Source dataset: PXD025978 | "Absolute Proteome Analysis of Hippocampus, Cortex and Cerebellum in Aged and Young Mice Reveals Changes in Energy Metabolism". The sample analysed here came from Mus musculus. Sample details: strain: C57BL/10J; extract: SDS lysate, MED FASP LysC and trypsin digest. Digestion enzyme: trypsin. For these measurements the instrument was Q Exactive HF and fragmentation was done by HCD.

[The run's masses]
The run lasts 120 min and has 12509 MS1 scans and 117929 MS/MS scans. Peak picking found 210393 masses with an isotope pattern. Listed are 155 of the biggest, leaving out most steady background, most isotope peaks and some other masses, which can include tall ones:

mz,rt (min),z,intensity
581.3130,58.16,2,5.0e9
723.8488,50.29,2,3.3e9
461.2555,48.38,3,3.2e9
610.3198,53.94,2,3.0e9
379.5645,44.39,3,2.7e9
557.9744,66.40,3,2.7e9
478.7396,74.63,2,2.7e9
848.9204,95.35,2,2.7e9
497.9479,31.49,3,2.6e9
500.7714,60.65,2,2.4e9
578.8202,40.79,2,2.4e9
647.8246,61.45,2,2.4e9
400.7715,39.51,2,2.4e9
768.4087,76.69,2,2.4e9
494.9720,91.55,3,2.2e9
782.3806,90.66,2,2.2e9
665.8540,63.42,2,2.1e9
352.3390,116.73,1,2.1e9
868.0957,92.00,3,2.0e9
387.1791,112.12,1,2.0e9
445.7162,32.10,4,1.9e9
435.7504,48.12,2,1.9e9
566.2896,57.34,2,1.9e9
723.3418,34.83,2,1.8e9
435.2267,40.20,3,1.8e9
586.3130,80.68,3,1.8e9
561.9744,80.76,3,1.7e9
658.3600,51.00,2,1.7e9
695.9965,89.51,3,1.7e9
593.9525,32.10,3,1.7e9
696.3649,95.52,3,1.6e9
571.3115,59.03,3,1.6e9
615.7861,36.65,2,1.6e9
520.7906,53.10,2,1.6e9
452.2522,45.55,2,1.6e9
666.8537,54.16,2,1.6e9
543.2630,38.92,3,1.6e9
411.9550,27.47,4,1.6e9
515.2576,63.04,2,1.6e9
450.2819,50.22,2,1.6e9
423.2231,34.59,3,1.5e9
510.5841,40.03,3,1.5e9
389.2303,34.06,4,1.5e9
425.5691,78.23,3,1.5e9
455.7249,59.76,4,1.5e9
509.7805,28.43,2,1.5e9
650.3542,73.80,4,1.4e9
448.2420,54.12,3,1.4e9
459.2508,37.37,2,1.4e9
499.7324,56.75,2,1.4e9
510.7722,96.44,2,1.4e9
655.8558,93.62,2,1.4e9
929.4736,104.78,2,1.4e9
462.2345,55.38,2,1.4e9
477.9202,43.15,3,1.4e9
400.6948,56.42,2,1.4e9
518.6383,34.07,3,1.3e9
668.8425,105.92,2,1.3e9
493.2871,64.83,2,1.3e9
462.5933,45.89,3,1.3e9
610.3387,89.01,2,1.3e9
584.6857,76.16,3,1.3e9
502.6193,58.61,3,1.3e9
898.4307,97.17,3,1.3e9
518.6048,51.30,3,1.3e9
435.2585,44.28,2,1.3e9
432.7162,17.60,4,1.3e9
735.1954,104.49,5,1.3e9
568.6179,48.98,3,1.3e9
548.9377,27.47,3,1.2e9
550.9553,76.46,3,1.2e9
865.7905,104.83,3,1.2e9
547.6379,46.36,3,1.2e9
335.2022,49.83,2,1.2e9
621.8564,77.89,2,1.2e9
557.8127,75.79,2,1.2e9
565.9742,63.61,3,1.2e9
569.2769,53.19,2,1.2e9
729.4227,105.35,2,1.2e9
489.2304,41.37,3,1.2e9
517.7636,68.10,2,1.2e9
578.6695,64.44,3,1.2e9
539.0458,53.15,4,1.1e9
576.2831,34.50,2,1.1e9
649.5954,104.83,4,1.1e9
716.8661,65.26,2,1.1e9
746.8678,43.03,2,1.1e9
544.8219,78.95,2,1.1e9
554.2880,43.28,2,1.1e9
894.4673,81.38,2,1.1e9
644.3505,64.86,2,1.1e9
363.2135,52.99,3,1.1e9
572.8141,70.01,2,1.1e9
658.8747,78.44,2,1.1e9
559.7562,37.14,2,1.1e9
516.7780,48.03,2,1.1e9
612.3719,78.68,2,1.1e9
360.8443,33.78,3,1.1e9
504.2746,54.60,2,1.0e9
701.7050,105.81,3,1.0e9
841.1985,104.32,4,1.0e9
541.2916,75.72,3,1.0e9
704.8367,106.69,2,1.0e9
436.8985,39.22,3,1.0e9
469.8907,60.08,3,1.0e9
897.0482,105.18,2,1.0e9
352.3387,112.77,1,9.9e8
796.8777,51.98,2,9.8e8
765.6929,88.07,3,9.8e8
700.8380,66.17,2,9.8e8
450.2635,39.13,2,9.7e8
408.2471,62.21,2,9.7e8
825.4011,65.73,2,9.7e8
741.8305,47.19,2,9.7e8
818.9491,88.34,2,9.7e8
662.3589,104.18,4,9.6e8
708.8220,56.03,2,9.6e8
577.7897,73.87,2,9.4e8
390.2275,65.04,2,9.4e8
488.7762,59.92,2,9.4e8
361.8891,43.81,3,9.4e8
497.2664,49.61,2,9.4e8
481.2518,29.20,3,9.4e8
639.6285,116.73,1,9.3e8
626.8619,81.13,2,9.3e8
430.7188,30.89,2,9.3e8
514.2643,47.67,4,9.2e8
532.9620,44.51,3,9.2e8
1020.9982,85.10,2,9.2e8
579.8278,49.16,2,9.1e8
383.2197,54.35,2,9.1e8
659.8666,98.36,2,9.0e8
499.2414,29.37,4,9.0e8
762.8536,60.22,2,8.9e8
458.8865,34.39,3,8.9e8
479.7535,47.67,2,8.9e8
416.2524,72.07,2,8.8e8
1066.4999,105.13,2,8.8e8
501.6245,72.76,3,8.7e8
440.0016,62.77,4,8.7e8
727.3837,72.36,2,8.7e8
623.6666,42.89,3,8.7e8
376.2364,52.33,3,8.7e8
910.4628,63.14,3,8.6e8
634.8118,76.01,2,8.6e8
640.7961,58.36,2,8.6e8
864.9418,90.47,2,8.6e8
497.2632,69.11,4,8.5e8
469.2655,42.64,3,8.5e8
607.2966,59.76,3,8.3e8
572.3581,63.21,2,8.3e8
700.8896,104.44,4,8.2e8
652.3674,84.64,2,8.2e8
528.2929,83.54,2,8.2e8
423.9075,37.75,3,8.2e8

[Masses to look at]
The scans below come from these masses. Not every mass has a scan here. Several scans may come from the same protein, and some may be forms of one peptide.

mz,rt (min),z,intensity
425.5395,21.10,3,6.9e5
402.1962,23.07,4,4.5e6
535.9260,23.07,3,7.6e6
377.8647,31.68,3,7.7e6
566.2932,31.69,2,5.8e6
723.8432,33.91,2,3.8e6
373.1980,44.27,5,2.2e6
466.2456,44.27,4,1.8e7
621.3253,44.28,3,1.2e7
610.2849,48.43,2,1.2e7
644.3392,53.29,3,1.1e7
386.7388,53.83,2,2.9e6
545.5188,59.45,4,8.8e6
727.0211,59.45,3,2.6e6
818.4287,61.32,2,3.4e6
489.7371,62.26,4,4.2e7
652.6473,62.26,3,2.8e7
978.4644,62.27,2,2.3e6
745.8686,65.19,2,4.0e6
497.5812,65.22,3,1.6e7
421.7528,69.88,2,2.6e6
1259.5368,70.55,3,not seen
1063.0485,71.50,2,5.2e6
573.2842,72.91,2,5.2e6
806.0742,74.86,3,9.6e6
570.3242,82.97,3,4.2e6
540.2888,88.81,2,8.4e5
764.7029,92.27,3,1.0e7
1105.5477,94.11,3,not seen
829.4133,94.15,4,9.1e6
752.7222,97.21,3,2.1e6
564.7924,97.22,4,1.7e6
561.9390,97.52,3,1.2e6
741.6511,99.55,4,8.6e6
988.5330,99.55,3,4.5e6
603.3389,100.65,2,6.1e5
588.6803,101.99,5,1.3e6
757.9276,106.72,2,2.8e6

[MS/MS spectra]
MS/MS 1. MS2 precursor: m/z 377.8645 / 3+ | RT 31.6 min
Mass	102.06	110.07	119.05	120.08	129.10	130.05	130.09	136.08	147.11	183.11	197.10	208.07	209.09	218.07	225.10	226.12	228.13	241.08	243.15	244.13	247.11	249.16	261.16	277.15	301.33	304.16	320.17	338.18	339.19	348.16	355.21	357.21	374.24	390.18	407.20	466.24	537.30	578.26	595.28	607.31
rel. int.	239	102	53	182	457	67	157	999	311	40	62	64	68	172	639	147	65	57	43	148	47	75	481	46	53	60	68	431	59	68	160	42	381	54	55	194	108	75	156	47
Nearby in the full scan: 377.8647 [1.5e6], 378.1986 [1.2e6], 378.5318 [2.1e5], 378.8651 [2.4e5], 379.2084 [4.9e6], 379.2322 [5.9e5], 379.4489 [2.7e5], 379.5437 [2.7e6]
Fragment assignments: 147.11: y1; 261.16: y2; 374.24: y3; 537.30: y4; 225.10: b2; 338.18: b3; 466.24: b4; 595.28: b5; 129.10: y1-H2O; 130.09: y1-NH3; 243.15: y2-H2O; 244.13: y2-NH3; 357.21: y3-NH3; 320.17: b3-H2O; 578.26: b5-NH3; 197.10: a2; 228.13: internal LN; 249.16: internal YL-CO; 277.15: internal YL; 102.06: E immonium; 110.07: H immonium; 136.08: Y immonium
Likeliest peptide: SHLQEYLNK (99%)
From: Phosphatidylinositol 4-kinase alpha (Pi4ka, E9Q3L2)

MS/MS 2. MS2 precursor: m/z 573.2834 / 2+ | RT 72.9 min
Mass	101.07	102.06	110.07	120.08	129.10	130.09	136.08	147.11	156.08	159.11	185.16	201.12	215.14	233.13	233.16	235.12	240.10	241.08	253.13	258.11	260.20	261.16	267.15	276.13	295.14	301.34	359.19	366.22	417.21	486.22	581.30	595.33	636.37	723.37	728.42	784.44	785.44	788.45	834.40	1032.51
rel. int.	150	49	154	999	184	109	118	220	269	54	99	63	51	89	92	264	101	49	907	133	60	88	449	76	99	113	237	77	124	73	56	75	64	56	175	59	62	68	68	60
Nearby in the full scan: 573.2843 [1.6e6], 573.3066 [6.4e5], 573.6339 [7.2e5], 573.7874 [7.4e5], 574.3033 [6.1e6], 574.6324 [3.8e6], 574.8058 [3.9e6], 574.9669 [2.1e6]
Fragment assignments: 156.08: y1; 253.13: y2; 366.22: y3; 723.37: y6; 295.14: b2; 235.12: y2-H2O; 834.40: y7-NH3; 417.21: y7-H2O++; 267.15: a2; 240.10: internal QE-H2O; 258.11: internal QE; 276.13: internal FQ; 486.22: internal QEEV; 101.07: Q immonium; 102.06: E immonium; 110.07: H immonium; 120.08: F immonium
Likeliest peptide: FFQEEVIPH (99%)
From: Long-chain specific acyl-CoA dehydrogenase, mitochondrial (Acadl, P51174)

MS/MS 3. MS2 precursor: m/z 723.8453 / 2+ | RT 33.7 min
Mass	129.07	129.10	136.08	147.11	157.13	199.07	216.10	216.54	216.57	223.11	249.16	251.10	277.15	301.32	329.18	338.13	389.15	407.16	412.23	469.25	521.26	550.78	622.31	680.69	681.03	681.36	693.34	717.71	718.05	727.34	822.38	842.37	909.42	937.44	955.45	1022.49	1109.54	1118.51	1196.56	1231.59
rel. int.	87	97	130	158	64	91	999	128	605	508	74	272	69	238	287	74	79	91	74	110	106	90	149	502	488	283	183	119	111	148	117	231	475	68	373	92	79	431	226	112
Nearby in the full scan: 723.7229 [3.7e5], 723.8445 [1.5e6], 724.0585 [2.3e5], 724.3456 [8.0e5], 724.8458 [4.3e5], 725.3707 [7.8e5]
Fragment assignments: 147.11: y1; 412.23: y3; 469.25: y4; 727.34: y6; 842.37: y7; 955.45: y8; 1118.51: y9; 1231.59: y10; 216.10: b2; 329.18: b3; 129.10: y1-H2O; 937.44: y8-H2O; 199.07: b2-NH3; 136.08: Y immonium
Likeliest peptide: TNIYLDEEGHQK (99%)
From: Phosphatidylinositol 4-kinase alpha (Pi4ka, E9Q3L2)

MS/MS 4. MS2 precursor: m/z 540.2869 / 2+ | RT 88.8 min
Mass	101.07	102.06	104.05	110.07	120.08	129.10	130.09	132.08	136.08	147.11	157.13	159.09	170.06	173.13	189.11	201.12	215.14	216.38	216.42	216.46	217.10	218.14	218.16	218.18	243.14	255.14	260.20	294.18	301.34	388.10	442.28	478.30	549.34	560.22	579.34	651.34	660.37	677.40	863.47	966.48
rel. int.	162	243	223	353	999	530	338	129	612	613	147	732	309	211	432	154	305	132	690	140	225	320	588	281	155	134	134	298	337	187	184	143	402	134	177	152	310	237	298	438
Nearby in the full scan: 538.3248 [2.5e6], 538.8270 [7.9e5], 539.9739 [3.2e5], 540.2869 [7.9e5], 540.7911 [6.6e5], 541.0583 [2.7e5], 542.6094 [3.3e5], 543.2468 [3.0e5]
Fragment assignments: 147.11: y1; 294.18: y2; 478.30: y4; 549.34: y5; 677.40: y6; 863.47: y7; 966.48: y8; 217.10: b2; 129.10: y1-H2O; 130.09: y1-NH3; 660.37: y6-NH3; 189.11: a2; 101.07: Q immonium; 120.08: F immonium; 159.09: W immonium
Likeliest peptide: ICWQAAIFK (99%)
From: Phosphatidylinositol 4-kinase alpha (Pi4ka, E9Q3L2)

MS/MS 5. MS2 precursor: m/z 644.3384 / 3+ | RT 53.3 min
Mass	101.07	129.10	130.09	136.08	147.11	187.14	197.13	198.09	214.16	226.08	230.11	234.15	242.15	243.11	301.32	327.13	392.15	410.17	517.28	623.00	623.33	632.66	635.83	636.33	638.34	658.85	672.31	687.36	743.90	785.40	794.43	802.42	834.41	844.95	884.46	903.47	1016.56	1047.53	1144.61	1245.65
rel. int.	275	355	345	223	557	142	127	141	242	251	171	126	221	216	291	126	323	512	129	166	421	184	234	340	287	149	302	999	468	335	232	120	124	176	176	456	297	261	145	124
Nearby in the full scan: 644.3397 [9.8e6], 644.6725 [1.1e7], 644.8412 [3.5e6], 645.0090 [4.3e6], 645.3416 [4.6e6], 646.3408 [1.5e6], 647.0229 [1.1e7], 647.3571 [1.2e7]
Fragment assignments: 147.11: y1; 517.28: y5; 802.42: y7; 903.47: y8; 1016.56: y9; 1144.61: y10; 1245.65: y11; 623.33: y11++; 658.85: y12++; 687.36: y13++; 743.90: y14++; 794.43: y15++; 844.95: y16++; 243.11: b2; 129.10: y1-H2O; 130.09: y1-NH3; 785.40: y7-NH3; 226.08: b2-NH3; 327.13: b3-NH3; 834.41: b16-H2O++; 101.07: a1; 638.34: parent-H2O+++; 214.16: internal QL-CO; 230.11: internal TQ; 242.15: internal QL
Likeliest peptide: QNTTLGATQLTERPACVK (99%)
From: Phosphatidylinositol 4-kinase alpha (Pi4ka, E9Q3L2)

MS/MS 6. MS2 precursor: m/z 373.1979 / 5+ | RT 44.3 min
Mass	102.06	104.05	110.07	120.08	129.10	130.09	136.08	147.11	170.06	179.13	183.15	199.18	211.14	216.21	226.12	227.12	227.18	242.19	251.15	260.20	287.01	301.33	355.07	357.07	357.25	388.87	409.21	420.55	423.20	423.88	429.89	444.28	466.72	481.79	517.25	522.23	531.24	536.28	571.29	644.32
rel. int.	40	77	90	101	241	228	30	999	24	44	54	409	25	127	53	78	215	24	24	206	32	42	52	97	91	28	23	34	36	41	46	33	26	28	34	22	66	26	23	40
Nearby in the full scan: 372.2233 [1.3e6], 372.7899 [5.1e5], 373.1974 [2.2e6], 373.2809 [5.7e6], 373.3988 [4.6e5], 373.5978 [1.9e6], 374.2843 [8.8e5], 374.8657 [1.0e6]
Fragment assignments: 147.11: y1; 260.20: y2; 357.25: y3; 179.13: y3++; 444.28: y4; 227.18: b2; 536.28: b9++; 644.32: b11++; 429.89: b11+++; 129.10: y1-H2O; 130.09: y1-NH3; 242.19: y2-H2O; 571.29: b10-NH3++; 199.18: a2; 183.15: internal PL-CO; 211.14: internal PL; 251.15: internal LH; 102.06: E immonium; 104.05: M immonium; 110.07: H immonium
Likeliest peptide: ILHDADRIHSEMSPLK (90%)
From: Phosphatidylinositol 4-kinase alpha (Pi4ka, E9Q3L2)

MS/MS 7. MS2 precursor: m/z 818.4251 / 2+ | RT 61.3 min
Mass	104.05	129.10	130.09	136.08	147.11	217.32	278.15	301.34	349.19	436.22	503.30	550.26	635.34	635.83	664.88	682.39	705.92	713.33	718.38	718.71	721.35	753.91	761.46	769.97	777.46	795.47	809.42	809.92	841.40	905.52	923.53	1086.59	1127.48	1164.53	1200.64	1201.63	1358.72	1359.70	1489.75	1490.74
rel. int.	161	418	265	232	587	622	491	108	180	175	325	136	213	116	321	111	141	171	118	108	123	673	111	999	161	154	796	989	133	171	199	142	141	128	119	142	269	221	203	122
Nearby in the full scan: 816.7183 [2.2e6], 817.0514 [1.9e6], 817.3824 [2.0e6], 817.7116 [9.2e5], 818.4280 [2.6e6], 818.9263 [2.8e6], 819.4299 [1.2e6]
Fragment assignments: 147.11: y1; 278.15: y2; 349.19: y3; 436.22: y4; 550.26: y5; 713.33: y6; 841.40: y7; 753.91: y13++; 682.39: b6; 795.47: b7; 923.53: b8; 1086.59: b9; 1200.64: b10; 1358.72: b12; 1489.75: b13; 129.10: y1-H2O; 130.09: y1-NH3; 777.46: b7-H2O; 905.52: b8-H2O; 635.34: b11-H2O++; 809.42: parent-H2O++; 809.92: parent-NH3++; 104.05: M immonium; 136.08: Y immonium; 1201.63: b10 M+1
Likeliest peptide: EPLRSVLQYNSAMK (90%)
From: Phosphatidylinositol 4-kinase alpha (Pi4ka, E9Q3L2)

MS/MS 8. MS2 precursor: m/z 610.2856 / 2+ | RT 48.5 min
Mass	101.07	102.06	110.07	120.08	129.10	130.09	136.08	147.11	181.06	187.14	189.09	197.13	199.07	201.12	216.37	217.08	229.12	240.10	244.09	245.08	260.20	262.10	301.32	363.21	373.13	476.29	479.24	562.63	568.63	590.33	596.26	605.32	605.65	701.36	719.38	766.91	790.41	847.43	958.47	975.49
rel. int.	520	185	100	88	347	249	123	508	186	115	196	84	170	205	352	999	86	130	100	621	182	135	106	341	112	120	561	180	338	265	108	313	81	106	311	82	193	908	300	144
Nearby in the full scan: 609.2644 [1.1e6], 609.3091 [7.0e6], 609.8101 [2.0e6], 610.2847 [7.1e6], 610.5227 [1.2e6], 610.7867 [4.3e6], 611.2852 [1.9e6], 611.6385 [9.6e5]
Fragment assignments: 147.11: y1; 260.20: y2; 363.21: y3; 476.29: y4; 590.33: y5; 719.38: y6; 790.41: y7; 847.43: y8; 975.49: y9; 245.08: b2; 373.13: b3; 129.10: y1-H2O; 130.09: y1-NH3; 701.36: y6-H2O; 958.47: y9-NH3; 479.24: y9-H2O++; 217.08: a2; 244.09: internal EN; 101.07: Q immonium; 102.06: E immonium
Likeliest peptide: DEQGAENLCIK (99%)
From: Phosphatidylinositol 4-kinase alpha (Pi4ka, E9Q3L2)

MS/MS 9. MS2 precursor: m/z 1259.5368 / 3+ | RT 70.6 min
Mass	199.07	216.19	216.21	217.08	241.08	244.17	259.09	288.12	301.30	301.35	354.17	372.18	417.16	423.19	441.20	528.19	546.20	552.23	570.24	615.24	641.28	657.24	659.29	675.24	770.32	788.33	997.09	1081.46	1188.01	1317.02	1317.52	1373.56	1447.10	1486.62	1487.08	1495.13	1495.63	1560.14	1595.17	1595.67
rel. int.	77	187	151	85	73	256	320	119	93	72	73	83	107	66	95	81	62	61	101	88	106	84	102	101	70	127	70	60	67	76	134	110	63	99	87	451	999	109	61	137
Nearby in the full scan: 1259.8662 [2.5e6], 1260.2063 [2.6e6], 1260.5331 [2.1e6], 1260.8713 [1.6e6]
Fragment assignments: 244.17: y2; 1081.46: y18++; 1188.01: y20++; 1495.13: y28++; 1595.17: y30++; 259.09: b2; 372.18: b3; 659.29: b6; 788.33: b7; 1486.62: y28-NH3++; 241.08: b2-H2O; 354.17: b3-H2O; 441.20: b4-H2O; 570.24: b5-H2O; 641.28: b6-H2O; 770.32: b7-H2O; 288.12: internal SEA; 417.16: internal SEAE; 1495.63: y28++ M+1; 1595.67: y30++ M+1
Likeliest peptide: EEISEAEPGGGSSGDGRPPEESTQEMMEEEEEIPK (60%)
From: Eukaryotic peptide chain release factor GTP-binding subunit ERF3A (Gspt1, Q8R050), if the peptide is right

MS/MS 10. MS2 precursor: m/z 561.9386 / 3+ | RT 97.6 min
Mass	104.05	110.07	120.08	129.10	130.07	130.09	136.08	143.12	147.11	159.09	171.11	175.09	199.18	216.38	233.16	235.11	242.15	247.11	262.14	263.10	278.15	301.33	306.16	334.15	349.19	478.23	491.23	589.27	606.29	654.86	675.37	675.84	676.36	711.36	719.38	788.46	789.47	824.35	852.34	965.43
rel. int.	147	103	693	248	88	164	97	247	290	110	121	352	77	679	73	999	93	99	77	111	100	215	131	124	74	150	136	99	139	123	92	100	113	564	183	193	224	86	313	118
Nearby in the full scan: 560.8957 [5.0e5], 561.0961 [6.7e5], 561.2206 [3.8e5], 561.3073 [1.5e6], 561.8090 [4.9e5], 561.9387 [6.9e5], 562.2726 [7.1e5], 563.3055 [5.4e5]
Fragment assignments: 147.11: y1; 278.15: y2; 349.19: y3; 478.23: y4; 606.29: y5; 719.38: y6; 675.84: y12++; 711.36: y13++; 263.10: b2; 852.34: b8; 965.43: b9; 129.10: y1-H2O; 130.09: y1-NH3; 589.27: y5-NH3; 235.11: a2; 824.35: a8; 242.15: internal LQ; 104.05: M immonium; 120.08: F immonium
Likeliest peptide: DFAARCGMILQEAMK (99%)
From: Phosphatidylinositol 4-kinase alpha (Pi4ka, E9Q3L2)

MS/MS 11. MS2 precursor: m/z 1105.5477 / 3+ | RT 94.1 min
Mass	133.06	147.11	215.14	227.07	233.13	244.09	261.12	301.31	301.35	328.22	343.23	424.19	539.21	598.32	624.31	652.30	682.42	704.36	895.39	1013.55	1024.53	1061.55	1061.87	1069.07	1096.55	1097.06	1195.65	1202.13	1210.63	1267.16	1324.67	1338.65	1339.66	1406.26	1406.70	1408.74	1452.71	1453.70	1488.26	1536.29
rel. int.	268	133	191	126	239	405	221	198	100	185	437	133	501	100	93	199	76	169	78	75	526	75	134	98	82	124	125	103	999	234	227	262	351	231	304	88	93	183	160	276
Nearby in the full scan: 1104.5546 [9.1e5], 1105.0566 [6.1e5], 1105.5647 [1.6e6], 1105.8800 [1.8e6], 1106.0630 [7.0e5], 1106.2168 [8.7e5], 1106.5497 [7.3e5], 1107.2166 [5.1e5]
Fragment assignments: 147.11: y1; 1195.65: y10; 598.32: y10++; 704.36: y12++; 1069.07: y18++; 1210.63: y21++; 1267.16: y22++; 1324.67: y23++; 1536.29: y26++; 1024.53: y26+++; 244.09: b2; 895.39: b7; 215.14: y4-NH3++; 1202.13: y21-NH3++; 227.07: b2-NH3; 424.19: internal PYY; 539.21: internal PYYD; 652.30: internal PYYDI
Likeliest peptide: DQPYYDIPDAPYRITVPDTYEARESIVK (90%)
From: Phosphatidylinositol 4-kinase alpha (Pi4ka, E9Q3L2)

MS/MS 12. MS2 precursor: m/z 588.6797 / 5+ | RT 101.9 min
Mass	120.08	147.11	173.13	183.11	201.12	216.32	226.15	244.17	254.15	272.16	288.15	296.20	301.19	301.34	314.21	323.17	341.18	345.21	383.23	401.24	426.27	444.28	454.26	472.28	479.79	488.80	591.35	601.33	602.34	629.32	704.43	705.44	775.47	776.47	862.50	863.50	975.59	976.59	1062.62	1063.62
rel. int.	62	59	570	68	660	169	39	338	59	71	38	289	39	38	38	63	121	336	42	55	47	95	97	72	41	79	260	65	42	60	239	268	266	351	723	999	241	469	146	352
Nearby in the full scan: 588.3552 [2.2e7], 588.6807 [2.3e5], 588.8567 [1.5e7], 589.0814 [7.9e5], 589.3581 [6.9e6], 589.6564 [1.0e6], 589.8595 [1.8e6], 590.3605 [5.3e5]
Fragment assignments: 147.11: y1; 472.28: y4; 201.12: b2; 454.26: y4-H2O; 183.11: b2-H2O; 173.13: a2; 120.08: F immonium
Likeliest peptide: SIETMHMEYFEEAVNYLRSHPEVK (60%)
From: Acyl-coenzyme A thioesterase 2, mitochondrial (Acot2, Q9QYR9), if the peptide is right

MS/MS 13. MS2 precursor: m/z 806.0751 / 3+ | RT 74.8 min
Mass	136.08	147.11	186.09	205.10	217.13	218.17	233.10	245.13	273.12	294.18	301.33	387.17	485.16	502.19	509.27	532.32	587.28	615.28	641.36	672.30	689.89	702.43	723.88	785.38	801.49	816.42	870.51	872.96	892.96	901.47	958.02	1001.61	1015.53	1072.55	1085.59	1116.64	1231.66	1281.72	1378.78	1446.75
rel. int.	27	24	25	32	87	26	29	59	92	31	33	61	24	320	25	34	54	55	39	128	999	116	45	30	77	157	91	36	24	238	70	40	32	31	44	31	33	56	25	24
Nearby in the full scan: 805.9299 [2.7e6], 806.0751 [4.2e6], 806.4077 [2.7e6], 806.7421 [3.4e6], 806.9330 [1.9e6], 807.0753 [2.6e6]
Fragment assignments: -
Likeliest peptide: unknown

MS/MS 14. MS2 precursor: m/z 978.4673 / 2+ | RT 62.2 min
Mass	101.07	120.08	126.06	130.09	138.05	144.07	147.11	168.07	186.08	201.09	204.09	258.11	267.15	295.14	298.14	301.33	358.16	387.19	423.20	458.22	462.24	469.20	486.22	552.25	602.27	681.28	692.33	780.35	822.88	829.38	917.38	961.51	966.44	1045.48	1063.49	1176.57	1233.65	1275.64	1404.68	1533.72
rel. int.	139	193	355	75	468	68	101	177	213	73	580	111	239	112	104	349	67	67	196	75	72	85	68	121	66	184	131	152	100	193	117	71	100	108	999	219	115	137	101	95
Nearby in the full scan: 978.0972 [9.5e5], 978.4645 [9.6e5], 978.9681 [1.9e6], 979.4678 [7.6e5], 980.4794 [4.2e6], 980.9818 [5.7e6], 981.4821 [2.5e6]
Compared with scan 2, this peptide measures about 810.37 Da heavier. Recurring here: scan 2's b2. Moved by the same mass: scan 2's y1 to 966.44 (y7 here), y2 to 1063.49 (y8 here), y3 to 1176.57 (y9 here), y6 to 1533.72 (y12 here).
Fragment assignments: 147.11: y1; 462.24: y3; 692.33: y5; 829.38: y6; 966.44: y7; 1063.49: y8; 1176.57: y9; 1275.64: y10; 1404.68: y11; 1533.72: y12; 295.14: b2; 423.20: b3; 552.25: b4; 681.28: b5; 780.35: b6; 130.09: y1-NH3; 1045.48: y8-H2O; 822.88: y13-NH3++; 267.15: a2; 258.11: internal QE; 358.16: internal EEV; 486.22: internal QEEV; 602.27: internal PHHTE; 101.07: Q immonium; 120.08: F immonium
Likeliest peptide: FFQEEVIPHHTEWEK (99%)
From: Long-chain specific acyl-CoA dehydrogenase, mitochondrial (Acadl, P51174)

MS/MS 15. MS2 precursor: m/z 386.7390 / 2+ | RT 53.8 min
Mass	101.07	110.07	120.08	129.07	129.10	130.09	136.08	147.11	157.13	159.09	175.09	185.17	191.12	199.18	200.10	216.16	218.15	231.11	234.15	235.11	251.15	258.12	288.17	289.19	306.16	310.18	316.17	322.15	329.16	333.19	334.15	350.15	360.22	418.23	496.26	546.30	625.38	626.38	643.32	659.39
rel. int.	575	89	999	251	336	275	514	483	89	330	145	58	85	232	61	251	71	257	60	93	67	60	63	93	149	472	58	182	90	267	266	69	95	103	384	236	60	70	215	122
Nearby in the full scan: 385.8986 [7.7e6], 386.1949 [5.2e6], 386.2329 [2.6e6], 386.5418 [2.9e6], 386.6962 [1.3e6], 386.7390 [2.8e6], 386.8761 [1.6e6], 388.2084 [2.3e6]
Fragment assignments: 147.11: y1; 218.15: y2; 289.19: y3; 360.22: y4; 546.30: y5; 659.39: y6; 129.10: y1-H2O; 130.09: y1-NH3; 199.18: a2; 329.16: internal WAA; 159.09: W immonium
Likeliest peptide: ILWAAAK (99%)
From: Phosphatidylinositol 4-kinase alpha (Pi4ka, E9Q3L2)

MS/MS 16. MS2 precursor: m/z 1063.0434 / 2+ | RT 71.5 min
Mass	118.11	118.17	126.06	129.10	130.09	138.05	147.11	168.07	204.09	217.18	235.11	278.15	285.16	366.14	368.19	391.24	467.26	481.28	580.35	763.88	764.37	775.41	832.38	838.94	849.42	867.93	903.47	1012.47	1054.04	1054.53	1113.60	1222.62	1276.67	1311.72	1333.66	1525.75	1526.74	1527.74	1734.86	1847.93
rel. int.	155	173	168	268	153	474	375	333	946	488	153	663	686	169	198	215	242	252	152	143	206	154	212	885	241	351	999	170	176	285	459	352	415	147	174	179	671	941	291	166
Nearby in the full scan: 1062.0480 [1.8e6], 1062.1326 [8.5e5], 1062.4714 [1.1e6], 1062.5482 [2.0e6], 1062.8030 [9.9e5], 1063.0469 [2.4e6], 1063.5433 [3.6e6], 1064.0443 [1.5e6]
Fragment assignments: 147.11: y1; 278.15: y2; 391.24: y3; 849.42: y8; 1012.47: y9; 1222.62: y11; 838.94: y15++; 235.11: b2; 775.41: b7; 903.47: b8; 1113.60: b10; 1276.67: b11; 1734.86: b16; 867.93: b16++; 1847.93: b17; 129.10: y1-H2O; 130.09: y1-NH3; 832.38: y8-NH3; 1333.66: y12-NH3; 1054.04: parent-H2O++; 1054.53: parent-NH3++
Likeliest peptide: AYVDARVQPIYGGTNEIMK (99%)
From: Long-chain specific acyl-CoA dehydrogenase, mitochondrial (Acadl, P51174)

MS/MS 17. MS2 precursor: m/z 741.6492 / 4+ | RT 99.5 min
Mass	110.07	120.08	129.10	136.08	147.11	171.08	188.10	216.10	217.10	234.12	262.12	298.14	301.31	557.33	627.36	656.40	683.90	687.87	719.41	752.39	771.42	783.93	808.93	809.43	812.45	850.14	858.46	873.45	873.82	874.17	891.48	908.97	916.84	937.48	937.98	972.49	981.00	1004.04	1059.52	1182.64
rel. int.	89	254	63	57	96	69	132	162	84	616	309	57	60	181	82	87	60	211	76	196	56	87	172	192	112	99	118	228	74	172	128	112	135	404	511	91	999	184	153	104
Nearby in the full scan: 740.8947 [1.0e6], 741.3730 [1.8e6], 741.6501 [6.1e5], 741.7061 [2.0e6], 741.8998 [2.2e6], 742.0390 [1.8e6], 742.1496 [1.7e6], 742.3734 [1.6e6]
Fragment assignments: 147.11: y1; 557.33: y5; 656.40: y6; 771.42: y7; 858.46: y8; 1182.64: y12; 783.93: y15++; 812.45: y23+++; 850.14: y24+++; 873.82: y25+++; 916.84: y26+++; 216.10: b2; 891.48: b16++; 1004.04: b19++; 129.10: y1-H2O; 188.10: a2; 298.14: internal PEA
Likeliest peptide: NTEAIGNEVTRLVRLDPGAVSDVPEAIK (90%)
From: Phosphatidylinositol 4-kinase alpha (Pi4ka, E9Q3L2)

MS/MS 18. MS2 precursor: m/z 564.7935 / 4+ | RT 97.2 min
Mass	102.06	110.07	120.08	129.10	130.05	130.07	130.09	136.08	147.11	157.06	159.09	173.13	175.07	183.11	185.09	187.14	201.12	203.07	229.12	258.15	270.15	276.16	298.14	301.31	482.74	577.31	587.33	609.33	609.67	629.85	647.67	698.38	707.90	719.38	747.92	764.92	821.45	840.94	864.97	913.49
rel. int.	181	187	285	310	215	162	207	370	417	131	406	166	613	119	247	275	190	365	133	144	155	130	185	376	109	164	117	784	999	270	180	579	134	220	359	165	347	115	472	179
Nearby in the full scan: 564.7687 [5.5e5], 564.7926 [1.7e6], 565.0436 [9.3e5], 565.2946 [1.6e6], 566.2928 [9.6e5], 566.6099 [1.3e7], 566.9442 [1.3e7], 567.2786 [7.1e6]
Fragment assignments: 147.11: y1; 276.16: y2; 629.85: y11++; 698.38: y12++; 747.92: y13++; 821.45: y14++; 864.97: y15++; 913.49: y16++; 609.33: y16+++; 647.67: y17+++; 203.07: b2; 129.10: y1-H2O; 130.09: y1-NH3; 258.15: y2-H2O; 298.14: b3-H2O; 175.07: a2; 173.13: internal SL-CO; 183.11: internal SL-H2O; 185.09: internal PS; 201.12: internal SL; 229.12: internal LD; 102.06: E immonium; 110.07: H immonium; 120.08: F immonium; 609.67: y16+++ M+1
Likeliest peptide: DSLDPSFVHASRLLAEEIEK (99%)
From: KH domain-containing, RNA-binding, signal transduction-associated protein 2 (Khdrbs2, Q9WU01)

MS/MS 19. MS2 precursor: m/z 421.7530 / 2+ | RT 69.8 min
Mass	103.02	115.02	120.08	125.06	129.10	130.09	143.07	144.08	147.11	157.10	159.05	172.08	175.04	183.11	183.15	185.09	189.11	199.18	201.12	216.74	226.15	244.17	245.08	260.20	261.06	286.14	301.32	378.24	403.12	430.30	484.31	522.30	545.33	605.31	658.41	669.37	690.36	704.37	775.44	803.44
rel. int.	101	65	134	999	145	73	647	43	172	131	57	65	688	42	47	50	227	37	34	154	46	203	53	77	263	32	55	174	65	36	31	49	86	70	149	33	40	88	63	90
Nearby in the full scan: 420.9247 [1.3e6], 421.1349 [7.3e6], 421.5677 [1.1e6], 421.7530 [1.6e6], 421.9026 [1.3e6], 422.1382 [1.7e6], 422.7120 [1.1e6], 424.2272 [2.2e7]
Fragment assignments: 147.11: y1; 260.20: y2; 430.30: y4; 545.33: y5; 658.41: y6; 378.24: y7++; 185.09: b2; 129.10: y1-H2O; 130.09: y1-NH3; 157.10: a2
Likeliest peptide: SPLDAVLK (99%)
From: Voltage-dependent N-type calcium channel subunit alpha (Cacna1b, A2AIR7)

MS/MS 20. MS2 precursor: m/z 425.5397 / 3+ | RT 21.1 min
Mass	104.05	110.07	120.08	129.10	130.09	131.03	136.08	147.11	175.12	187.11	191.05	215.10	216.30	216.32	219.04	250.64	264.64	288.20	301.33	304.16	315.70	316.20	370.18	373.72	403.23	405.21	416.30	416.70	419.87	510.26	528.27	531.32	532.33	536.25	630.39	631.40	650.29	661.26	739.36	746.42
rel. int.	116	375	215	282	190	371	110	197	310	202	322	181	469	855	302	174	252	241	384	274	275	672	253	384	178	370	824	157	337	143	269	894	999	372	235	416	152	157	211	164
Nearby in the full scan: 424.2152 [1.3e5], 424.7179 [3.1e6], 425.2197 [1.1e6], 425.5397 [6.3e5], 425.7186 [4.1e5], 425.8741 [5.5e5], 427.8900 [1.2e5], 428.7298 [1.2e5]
Fragment assignments: 175.12: y1; 304.16: y2; 405.21: y3; 536.25: y4; 650.29: y5; 528.27: b4; 264.64: b4++; 739.36: b6; 370.18: b6++; 510.26: b4-H2O; 419.87: parent-NH3+++; 104.05: M immonium; 110.07: H immonium; 120.08: F immonium
Likeliest peptide: HRFSPNMTER (99%)
From: Phosphatidylinositol 4-kinase alpha (Pi4ka, E9Q3L2)

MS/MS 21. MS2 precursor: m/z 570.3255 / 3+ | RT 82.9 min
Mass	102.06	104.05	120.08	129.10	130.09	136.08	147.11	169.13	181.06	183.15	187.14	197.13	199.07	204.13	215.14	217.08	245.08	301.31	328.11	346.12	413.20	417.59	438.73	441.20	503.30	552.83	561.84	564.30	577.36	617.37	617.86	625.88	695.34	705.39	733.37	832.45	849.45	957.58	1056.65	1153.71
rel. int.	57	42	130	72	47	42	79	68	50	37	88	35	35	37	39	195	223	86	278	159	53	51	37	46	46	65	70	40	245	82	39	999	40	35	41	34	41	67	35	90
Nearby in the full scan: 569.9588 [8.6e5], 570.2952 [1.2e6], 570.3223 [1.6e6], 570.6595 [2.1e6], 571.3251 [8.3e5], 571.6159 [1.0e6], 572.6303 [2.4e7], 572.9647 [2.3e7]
Fragment assignments: 147.11: y1; 957.58: y8; 1056.65: y9; 1153.71: y10; 577.36: y10++; 625.88: y11++; 245.08: b2; 346.12: b3; 129.10: y1-H2O; 130.09: y1-NH3; 617.37: y11-NH3++; 328.11: b3-H2O; 441.20: b4-H2O; 217.08: a2; 169.13: internal PV-CO; 187.14: internal TI-CO; 197.13: internal PV; 215.14: internal TI; 102.06: E immonium
Likeliest peptide: DETIPPVSLLRNQVK (99%)
From: Acyl-coenzyme A thioesterase 2, mitochondrial (Acot2, Q9QYR9)

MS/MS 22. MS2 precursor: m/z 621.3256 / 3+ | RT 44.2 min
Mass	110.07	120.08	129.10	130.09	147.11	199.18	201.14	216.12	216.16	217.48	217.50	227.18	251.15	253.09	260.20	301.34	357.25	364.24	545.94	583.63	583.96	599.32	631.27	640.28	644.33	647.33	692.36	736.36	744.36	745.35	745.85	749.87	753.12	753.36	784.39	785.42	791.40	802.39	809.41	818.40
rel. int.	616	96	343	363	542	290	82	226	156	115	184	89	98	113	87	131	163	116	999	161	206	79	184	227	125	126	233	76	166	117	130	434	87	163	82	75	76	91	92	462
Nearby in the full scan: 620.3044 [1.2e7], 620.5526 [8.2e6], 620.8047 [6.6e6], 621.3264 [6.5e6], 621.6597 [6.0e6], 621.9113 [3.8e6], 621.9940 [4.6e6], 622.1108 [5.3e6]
The same neutral mass as scan 6, in a different charge state and at about the same time. Recurring here: that scan's b2, b11++, y1, y2 and y3.
Fragment assignments: 147.11: y1; 260.20: y2; 357.25: y3; 791.40: y7; 599.32: y10++; 692.36: y12++; 749.87: y13++; 818.40: y14++; 545.94: y14+++; 583.63: y15+++; 227.18: b2; 364.24: b3; 644.33: b11++; 753.36: b13++; 129.10: y1-H2O; 130.09: y1-NH3; 744.36: b13-H2O++; 199.18: a2; 251.15: internal LH; 253.09: internal HD; 110.07: H immonium; 583.96: y15+++ M+1
Likeliest peptide: ILHDADRIHSEMSPLK (99%)
From: Phosphatidylinositol 4-kinase alpha (Pi4ka, E9Q3L2)

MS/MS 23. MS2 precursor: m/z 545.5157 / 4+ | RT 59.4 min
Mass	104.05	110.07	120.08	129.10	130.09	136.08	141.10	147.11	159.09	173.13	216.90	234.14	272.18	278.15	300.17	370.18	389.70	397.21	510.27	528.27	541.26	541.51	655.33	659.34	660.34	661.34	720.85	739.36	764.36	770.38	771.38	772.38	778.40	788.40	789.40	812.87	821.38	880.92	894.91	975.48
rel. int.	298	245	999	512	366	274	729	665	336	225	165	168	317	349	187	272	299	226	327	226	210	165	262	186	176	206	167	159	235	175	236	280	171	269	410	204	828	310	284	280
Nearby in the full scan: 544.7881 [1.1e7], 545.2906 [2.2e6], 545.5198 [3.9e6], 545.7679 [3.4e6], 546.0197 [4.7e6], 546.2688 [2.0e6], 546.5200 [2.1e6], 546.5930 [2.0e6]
Relative to scan 20, this peptide measures about 904.44 Da heavier. The peaks in common include scan 20's b4, b6 and b6++.
Fragment assignments: 147.11: y1; 278.15: y2; 655.33: y11++; 720.85: y12++; 528.27: b4; 739.36: b6; 370.18: b6++; 764.36: b13++; 821.38: b14++; 894.91: b15++; 129.10: y1-H2O; 130.09: y1-NH3; 812.87: b14-NH3++; 541.26: parent-NH3++++; 104.05: M immonium; 110.07: H immonium; 120.08: F immonium; 541.51: parent-NH3++++ M+1
Likeliest peptide: HRFSPNMTEREAANFIMK (90%)
From: Phosphatidylinositol 4-kinase alpha (Pi4ka, E9Q3L2)

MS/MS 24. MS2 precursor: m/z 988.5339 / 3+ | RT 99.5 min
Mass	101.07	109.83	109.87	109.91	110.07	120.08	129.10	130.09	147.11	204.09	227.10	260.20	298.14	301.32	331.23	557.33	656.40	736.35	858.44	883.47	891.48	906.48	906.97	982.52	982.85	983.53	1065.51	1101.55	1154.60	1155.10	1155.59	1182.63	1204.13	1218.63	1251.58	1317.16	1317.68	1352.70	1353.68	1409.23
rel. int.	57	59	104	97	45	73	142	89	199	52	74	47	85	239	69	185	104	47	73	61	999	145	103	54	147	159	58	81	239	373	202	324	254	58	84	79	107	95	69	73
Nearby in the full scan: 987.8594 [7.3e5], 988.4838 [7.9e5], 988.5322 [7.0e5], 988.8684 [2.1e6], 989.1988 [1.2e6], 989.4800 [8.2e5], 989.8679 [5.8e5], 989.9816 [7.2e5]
The same neutral mass as scan 17, at another charge and at about the same time. The peaks in common include that scan's b16++, y1, y5, y6 and y12.
Fragment assignments: 147.11: y1; 260.20: y2; 331.23: y3; 557.33: y5; 656.40: y6; 1182.63: y12; 891.48: b16++; 1154.60: b22++; 1204.13: b23++; 1352.70: b26++; 1409.23: b27++; 129.10: y1-H2O; 130.09: y1-NH3; 982.52: parent-H2O+++; 982.85: parent-NH3+++; 227.10: internal PE; 298.14: internal PEA; 1155.10: b22++ M+1
Likeliest peptide: NTEAIGNEVTRLVRLDPGAVSDVPEAIK (90%)
From: Phosphatidylinositol 4-kinase alpha (Pi4ka, E9Q3L2)

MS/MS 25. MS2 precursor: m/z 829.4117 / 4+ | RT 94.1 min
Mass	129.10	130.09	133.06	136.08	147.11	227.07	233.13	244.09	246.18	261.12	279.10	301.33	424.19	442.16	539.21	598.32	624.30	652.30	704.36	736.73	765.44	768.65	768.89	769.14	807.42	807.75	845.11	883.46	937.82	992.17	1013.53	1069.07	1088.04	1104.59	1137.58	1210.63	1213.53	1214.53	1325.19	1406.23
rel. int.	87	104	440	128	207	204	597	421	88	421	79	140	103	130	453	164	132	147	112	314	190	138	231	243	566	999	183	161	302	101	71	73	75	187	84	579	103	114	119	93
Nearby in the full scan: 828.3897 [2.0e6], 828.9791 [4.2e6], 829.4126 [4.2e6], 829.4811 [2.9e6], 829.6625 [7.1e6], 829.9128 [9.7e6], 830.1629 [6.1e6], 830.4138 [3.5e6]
Same neutral mass as scan 11, at another charge and at about the same time. Recurring here: scan 11's b2, y1, y10++, y12++, y18++ and y21++.
Fragment assignments: 147.11: y1; 246.18: y2; 598.32: y10++; 704.36: y12++; 1069.07: y18++; 1104.59: y19++; 736.73: y19+++; 1210.63: y21++; 807.42: y21+++; 845.11: y22+++; 883.46: y23+++; 937.82: y24+++; 992.17: y25+++; 244.09: b2; 129.10: y1-H2O; 130.09: y1-NH3; 227.07: b2-NH3; 233.13: internal PY-CO; 261.12: internal PY; 279.10: internal YD; 424.19: internal PYY; 442.16: internal YYD; 539.21: internal PYYD; 652.30: internal PYYDI; 136.08: Y immonium; 807.75: y21+++ M+1
Likeliest peptide: DQPYYDIPDAPYRITVPDTYEARESIVK (90%)
From: Phosphatidylinositol 4-kinase alpha (Pi4ka, E9Q3L2)

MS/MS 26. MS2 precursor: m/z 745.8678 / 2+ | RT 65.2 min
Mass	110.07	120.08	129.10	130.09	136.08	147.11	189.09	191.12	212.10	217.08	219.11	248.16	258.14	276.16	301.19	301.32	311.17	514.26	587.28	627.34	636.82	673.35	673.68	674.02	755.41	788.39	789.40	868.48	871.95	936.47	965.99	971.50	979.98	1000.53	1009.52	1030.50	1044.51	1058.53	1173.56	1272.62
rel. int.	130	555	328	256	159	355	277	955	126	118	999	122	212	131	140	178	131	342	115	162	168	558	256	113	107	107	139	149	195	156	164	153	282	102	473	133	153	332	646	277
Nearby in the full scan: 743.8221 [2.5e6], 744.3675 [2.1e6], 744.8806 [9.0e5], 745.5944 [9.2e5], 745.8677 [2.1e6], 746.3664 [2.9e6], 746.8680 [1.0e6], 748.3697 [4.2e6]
Fragment assignments: 147.11: y1; 248.16: y2; 514.26: y4; 627.34: y5; 868.48: y7; 971.50: y8; 1058.53: y9; 1173.56: y10; 587.28: y10++; 1272.62: y11; 636.82: y11++; 219.11: b2; 129.10: y1-H2O; 130.09: y1-NH3; 191.12: a2; 110.07: H immonium; 120.08: F immonium
Likeliest peptide: AFVDSCLQLHETK (99%)
From: Long-chain specific acyl-CoA dehydrogenase, mitochondrial (Acadl, P51174)

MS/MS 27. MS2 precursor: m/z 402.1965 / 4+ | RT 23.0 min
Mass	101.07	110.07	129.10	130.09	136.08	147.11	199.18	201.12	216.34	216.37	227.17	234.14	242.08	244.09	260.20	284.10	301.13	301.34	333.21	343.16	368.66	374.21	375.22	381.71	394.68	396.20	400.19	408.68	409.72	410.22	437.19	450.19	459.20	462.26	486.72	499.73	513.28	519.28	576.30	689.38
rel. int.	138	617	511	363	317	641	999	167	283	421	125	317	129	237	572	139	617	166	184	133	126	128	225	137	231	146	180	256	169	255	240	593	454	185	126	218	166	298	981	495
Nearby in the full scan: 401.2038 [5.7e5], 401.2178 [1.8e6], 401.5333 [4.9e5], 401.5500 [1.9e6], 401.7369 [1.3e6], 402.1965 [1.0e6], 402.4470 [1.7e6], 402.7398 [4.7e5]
Fragment assignments: 147.11: y1; 260.20: y2; 375.22: y3; 462.26: y4; 519.28: y5; 689.38: y7; 301.13: b2; 408.68: b6++; 459.20: b7++; 129.10: y1-H2O; 130.09: y1-NH3; 450.19: b7-H2O++; 499.73: b8-H2O++; 201.12: internal TV; 101.07: Q immonium; 110.07: H immonium; 136.08: Y immonium
Likeliest peptide: YHSQYHTVAGSDIK (99%)
From: Phosphatidylinositol 4-kinase alpha (Pi4ka, E9Q3L2)

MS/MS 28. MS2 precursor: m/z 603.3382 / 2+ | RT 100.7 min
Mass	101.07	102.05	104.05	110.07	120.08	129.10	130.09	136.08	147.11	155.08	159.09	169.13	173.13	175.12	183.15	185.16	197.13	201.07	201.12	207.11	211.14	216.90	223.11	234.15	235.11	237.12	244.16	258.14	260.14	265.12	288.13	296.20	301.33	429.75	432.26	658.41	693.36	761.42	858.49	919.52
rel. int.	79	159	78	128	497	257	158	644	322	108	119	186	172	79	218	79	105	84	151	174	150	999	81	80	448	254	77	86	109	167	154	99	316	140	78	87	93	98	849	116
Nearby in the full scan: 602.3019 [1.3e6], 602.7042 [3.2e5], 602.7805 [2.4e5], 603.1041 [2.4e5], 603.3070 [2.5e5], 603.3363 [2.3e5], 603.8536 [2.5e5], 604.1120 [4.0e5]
Fragment assignments: 175.12: y1; 432.26: y4; 761.42: y7; 858.49: y8; 429.75: y8++; 235.11: b2; 207.11: a2; 258.14: internal GIS; 136.08: Y immonium
Likeliest peptide: YAIPCLIGISR (99%)
From: Phosphatidylinositol 4-kinase alpha (Pi4ka, E9Q3L2)

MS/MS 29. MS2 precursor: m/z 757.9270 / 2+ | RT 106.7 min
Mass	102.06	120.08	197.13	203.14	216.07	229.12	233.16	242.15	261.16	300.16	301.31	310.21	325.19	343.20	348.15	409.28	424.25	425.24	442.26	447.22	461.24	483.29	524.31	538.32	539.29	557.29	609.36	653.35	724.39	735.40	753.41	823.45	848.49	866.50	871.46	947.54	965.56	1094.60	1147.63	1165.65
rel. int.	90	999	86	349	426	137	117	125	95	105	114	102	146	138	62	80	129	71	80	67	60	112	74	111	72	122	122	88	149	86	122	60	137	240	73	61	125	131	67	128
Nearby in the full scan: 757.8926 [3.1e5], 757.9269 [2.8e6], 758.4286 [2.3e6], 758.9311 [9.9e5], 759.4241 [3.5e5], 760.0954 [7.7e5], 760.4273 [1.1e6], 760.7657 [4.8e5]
Fragment assignments: 203.14: y2; 242.15: b3; 343.20: b4; 442.26: b5; 557.29: b6; 753.41: b8; 866.50: b9; 965.56: b10; 1094.60: b11; 1165.65: b12; 325.19: b4-H2O; 424.25: b5-H2O; 539.29: b6-H2O; 735.40: b8-H2O; 848.49: b9-H2O; 1147.63: b12-H2O; 197.13: internal PV; 229.12: internal VE; 233.16: internal FL-CO; 261.16: internal FL; 300.16: internal VEA; 310.21: internal PVI; 348.15: internal EAF; 409.28: internal PVIV; 447.22: internal VEAF; 461.24: internal EAFL; 538.32: internal PVIVE; 609.36: internal PVIVEA; 102.06: E immonium; 120.08: F immonium
Likeliest peptide: AGLTVDPVIVEAFLA (99%)
From: Phosphatidylinositol 4-kinase alpha (Pi4ka, E9Q3L2)

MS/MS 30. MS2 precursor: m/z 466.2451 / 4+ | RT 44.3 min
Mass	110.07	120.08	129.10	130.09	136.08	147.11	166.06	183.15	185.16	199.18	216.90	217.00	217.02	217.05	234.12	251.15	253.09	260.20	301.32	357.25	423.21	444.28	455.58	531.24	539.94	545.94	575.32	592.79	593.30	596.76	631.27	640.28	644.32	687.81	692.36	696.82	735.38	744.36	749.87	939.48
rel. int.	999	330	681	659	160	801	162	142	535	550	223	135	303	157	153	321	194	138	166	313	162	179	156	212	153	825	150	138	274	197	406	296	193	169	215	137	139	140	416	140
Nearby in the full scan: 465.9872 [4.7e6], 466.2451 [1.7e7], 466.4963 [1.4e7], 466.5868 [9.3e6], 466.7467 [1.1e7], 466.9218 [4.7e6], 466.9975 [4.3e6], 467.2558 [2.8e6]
The same neutral mass as scan 6, at another charge and at about the same time. The peaks in common include scan 6's b11++, y1, y2, y3 and y4.
Fragment assignments: 147.11: y1; 260.20: y2; 357.25: y3; 444.28: y4; 575.32: y5; 692.36: y12++; 749.87: y13++; 545.94: y14+++; 644.32: b11++; 129.10: y1-H2O; 130.09: y1-NH3; 744.36: b13-H2O++; 199.18: a2; 251.15: internal LH; 253.09: internal HD; 110.07: H immonium
Likeliest peptide: ILHDADRIHSEMSPLK (99%)
From: Phosphatidylinositol 4-kinase alpha (Pi4ka, E9Q3L2)

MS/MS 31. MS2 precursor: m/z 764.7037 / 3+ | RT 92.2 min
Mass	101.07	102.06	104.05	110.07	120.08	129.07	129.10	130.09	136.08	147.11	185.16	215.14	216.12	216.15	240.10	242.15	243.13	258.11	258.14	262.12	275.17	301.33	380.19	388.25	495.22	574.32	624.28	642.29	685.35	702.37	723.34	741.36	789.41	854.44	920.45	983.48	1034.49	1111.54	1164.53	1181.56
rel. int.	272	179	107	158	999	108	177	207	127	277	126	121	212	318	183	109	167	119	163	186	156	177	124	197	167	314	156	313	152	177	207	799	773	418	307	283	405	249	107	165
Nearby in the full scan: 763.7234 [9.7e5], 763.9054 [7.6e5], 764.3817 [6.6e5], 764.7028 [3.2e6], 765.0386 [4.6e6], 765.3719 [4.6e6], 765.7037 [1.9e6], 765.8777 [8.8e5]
Fragment assignments: 147.11: y1; 275.17: y2; 388.25: y3; 574.32: y5; 702.37: y6; 789.41: y7; 920.45: y8; 1034.49: y9; 1181.56: y10; 243.13: b2; 380.19: b3; 495.22: b4; 642.29: b5; 741.36: b6; 854.44: b7; 983.48: b8; 1111.54: b9; 129.10: y1-H2O; 130.09: y1-NH3; 258.14: y2-NH3; 685.35: y6-NH3; 1164.53: y10-NH3; 624.28: b5-H2O; 723.34: b6-H2O; 102.06: a1; 215.14: a2; 240.10: internal EQ-H2O; 242.15: internal LQ; 258.11: internal EQ; 262.12: internal FN; 101.07: Q immonium; 104.05: M immonium; 110.07: H immonium; 120.08: F immonium
Likeliest peptide: EIHDFVLEQFNMSQGELQK (99%)
From: Phosphatidylinositol 4-kinase alpha (Pi4ka, E9Q3L2)

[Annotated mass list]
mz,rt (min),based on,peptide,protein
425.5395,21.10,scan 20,HRFSPNMTER,Pi4ka
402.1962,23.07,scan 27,YHSQYHTVAGSDIK,Pi4ka
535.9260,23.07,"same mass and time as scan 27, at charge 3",YHSQYHTVAGSDIK,Pi4ka
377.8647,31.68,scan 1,SHLQEYLNK,Pi4ka
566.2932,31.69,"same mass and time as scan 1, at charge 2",SHLQEYLNK,Pi4ka
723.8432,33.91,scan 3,TNIYLDEEGHQK,Pi4ka
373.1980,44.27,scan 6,ILHDADRIHSEMSPLK,Pi4ka
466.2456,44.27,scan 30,ILHDADRIHSEMSPLK,Pi4ka
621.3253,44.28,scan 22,ILHDADRIHSEMSPLK,Pi4ka
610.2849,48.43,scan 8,DEQGAENLCIK,Pi4ka
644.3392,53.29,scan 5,QNTTLGATQLTERPACVK,Pi4ka
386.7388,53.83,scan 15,ILWAAAK,Pi4ka
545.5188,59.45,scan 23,HRFSPNMTEREAANFIMK,Pi4ka
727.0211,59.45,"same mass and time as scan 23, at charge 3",HRFSPNMTEREAANFIMK,Pi4ka
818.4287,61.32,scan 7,EPLRSVLQYNSAMK,Pi4ka
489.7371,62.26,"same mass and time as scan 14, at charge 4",FFQEEVIPHHTEWEK,Acadl
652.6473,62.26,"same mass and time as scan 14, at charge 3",FFQEEVIPHHTEWEK,Acadl
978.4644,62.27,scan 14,FFQEEVIPHHTEWEK,Acadl
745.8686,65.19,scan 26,AFVDSCLQLHETK,Acadl
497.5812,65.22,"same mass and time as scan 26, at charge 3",AFVDSCLQLHETK,Acadl
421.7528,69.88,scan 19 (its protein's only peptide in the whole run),SPLDAVLK,Cacna1b (rests on one peptide)
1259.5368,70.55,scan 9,EEISEAEPGGGSSGDGRPPEESTQEMMEEEEEIPK (uncertain),"Gspt1, if the peptide is right"
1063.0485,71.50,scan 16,AYVDARVQPIYGGTNEIMK,Acadl
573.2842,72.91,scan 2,FFQEEVIPH,Acadl
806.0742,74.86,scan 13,no label,-
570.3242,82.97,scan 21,DETIPPVSLLRNQVK,Acot2
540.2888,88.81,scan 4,ICWQAAIFK,Pi4ka
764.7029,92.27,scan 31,EIHDFVLEQFNMSQGELQK,Pi4ka
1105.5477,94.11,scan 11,DQPYYDIPDAPYRITVPDTYEARESIVK,Pi4ka
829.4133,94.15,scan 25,DQPYYDIPDAPYRITVPDTYEARESIVK,Pi4ka
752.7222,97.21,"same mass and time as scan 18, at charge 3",DSLDPSFVHASRLLAEEIEK,Khdrbs2
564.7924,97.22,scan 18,DSLDPSFVHASRLLAEEIEK,Khdrbs2
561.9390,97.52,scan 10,DFAARCGMILQEAMK,Pi4ka
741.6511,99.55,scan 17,NTEAIGNEVTRLVRLDPGAVSDVPEAIK,Pi4ka
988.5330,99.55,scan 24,NTEAIGNEVTRLVRLDPGAVSDVPEAIK,Pi4ka
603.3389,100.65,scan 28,YAIPCLIGISR,Pi4ka
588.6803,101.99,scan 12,SIETMHMEYFEEAVNYLRSHPEVK (uncertain),"Acot2, if the peptide is right"
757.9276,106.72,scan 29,AGLTVDPVIVEAFLA,Pi4ka

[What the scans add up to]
- Scans 1, 3, 4, 5, 6, 7, 8, 10, 11, 15, 17, 20, 22, 23, 24, 25, 27, 28, 29, 30 and 31: 17 peptides of Phosphatidylinositol 4-kinase alpha (Pi4ka, E9Q3L2). These scans cover residues 185-195, 401-435, 454-464, 527-540, 582-596, 842-855, 1031-1073, 1081-1089, 1119-1136, 1567-1594, 1676-1682, 1696-1707, 1845-1853 and 2062-2079 of its 2105 residues.
- Scans 2, 14, 16 and 26: 4 peptides of Long-chain specific acyl-CoA dehydrogenase, mitochondrial (Acadl, P51174). These scans cover residues 67-81, 346-358 and 401-419 of its 430 residues.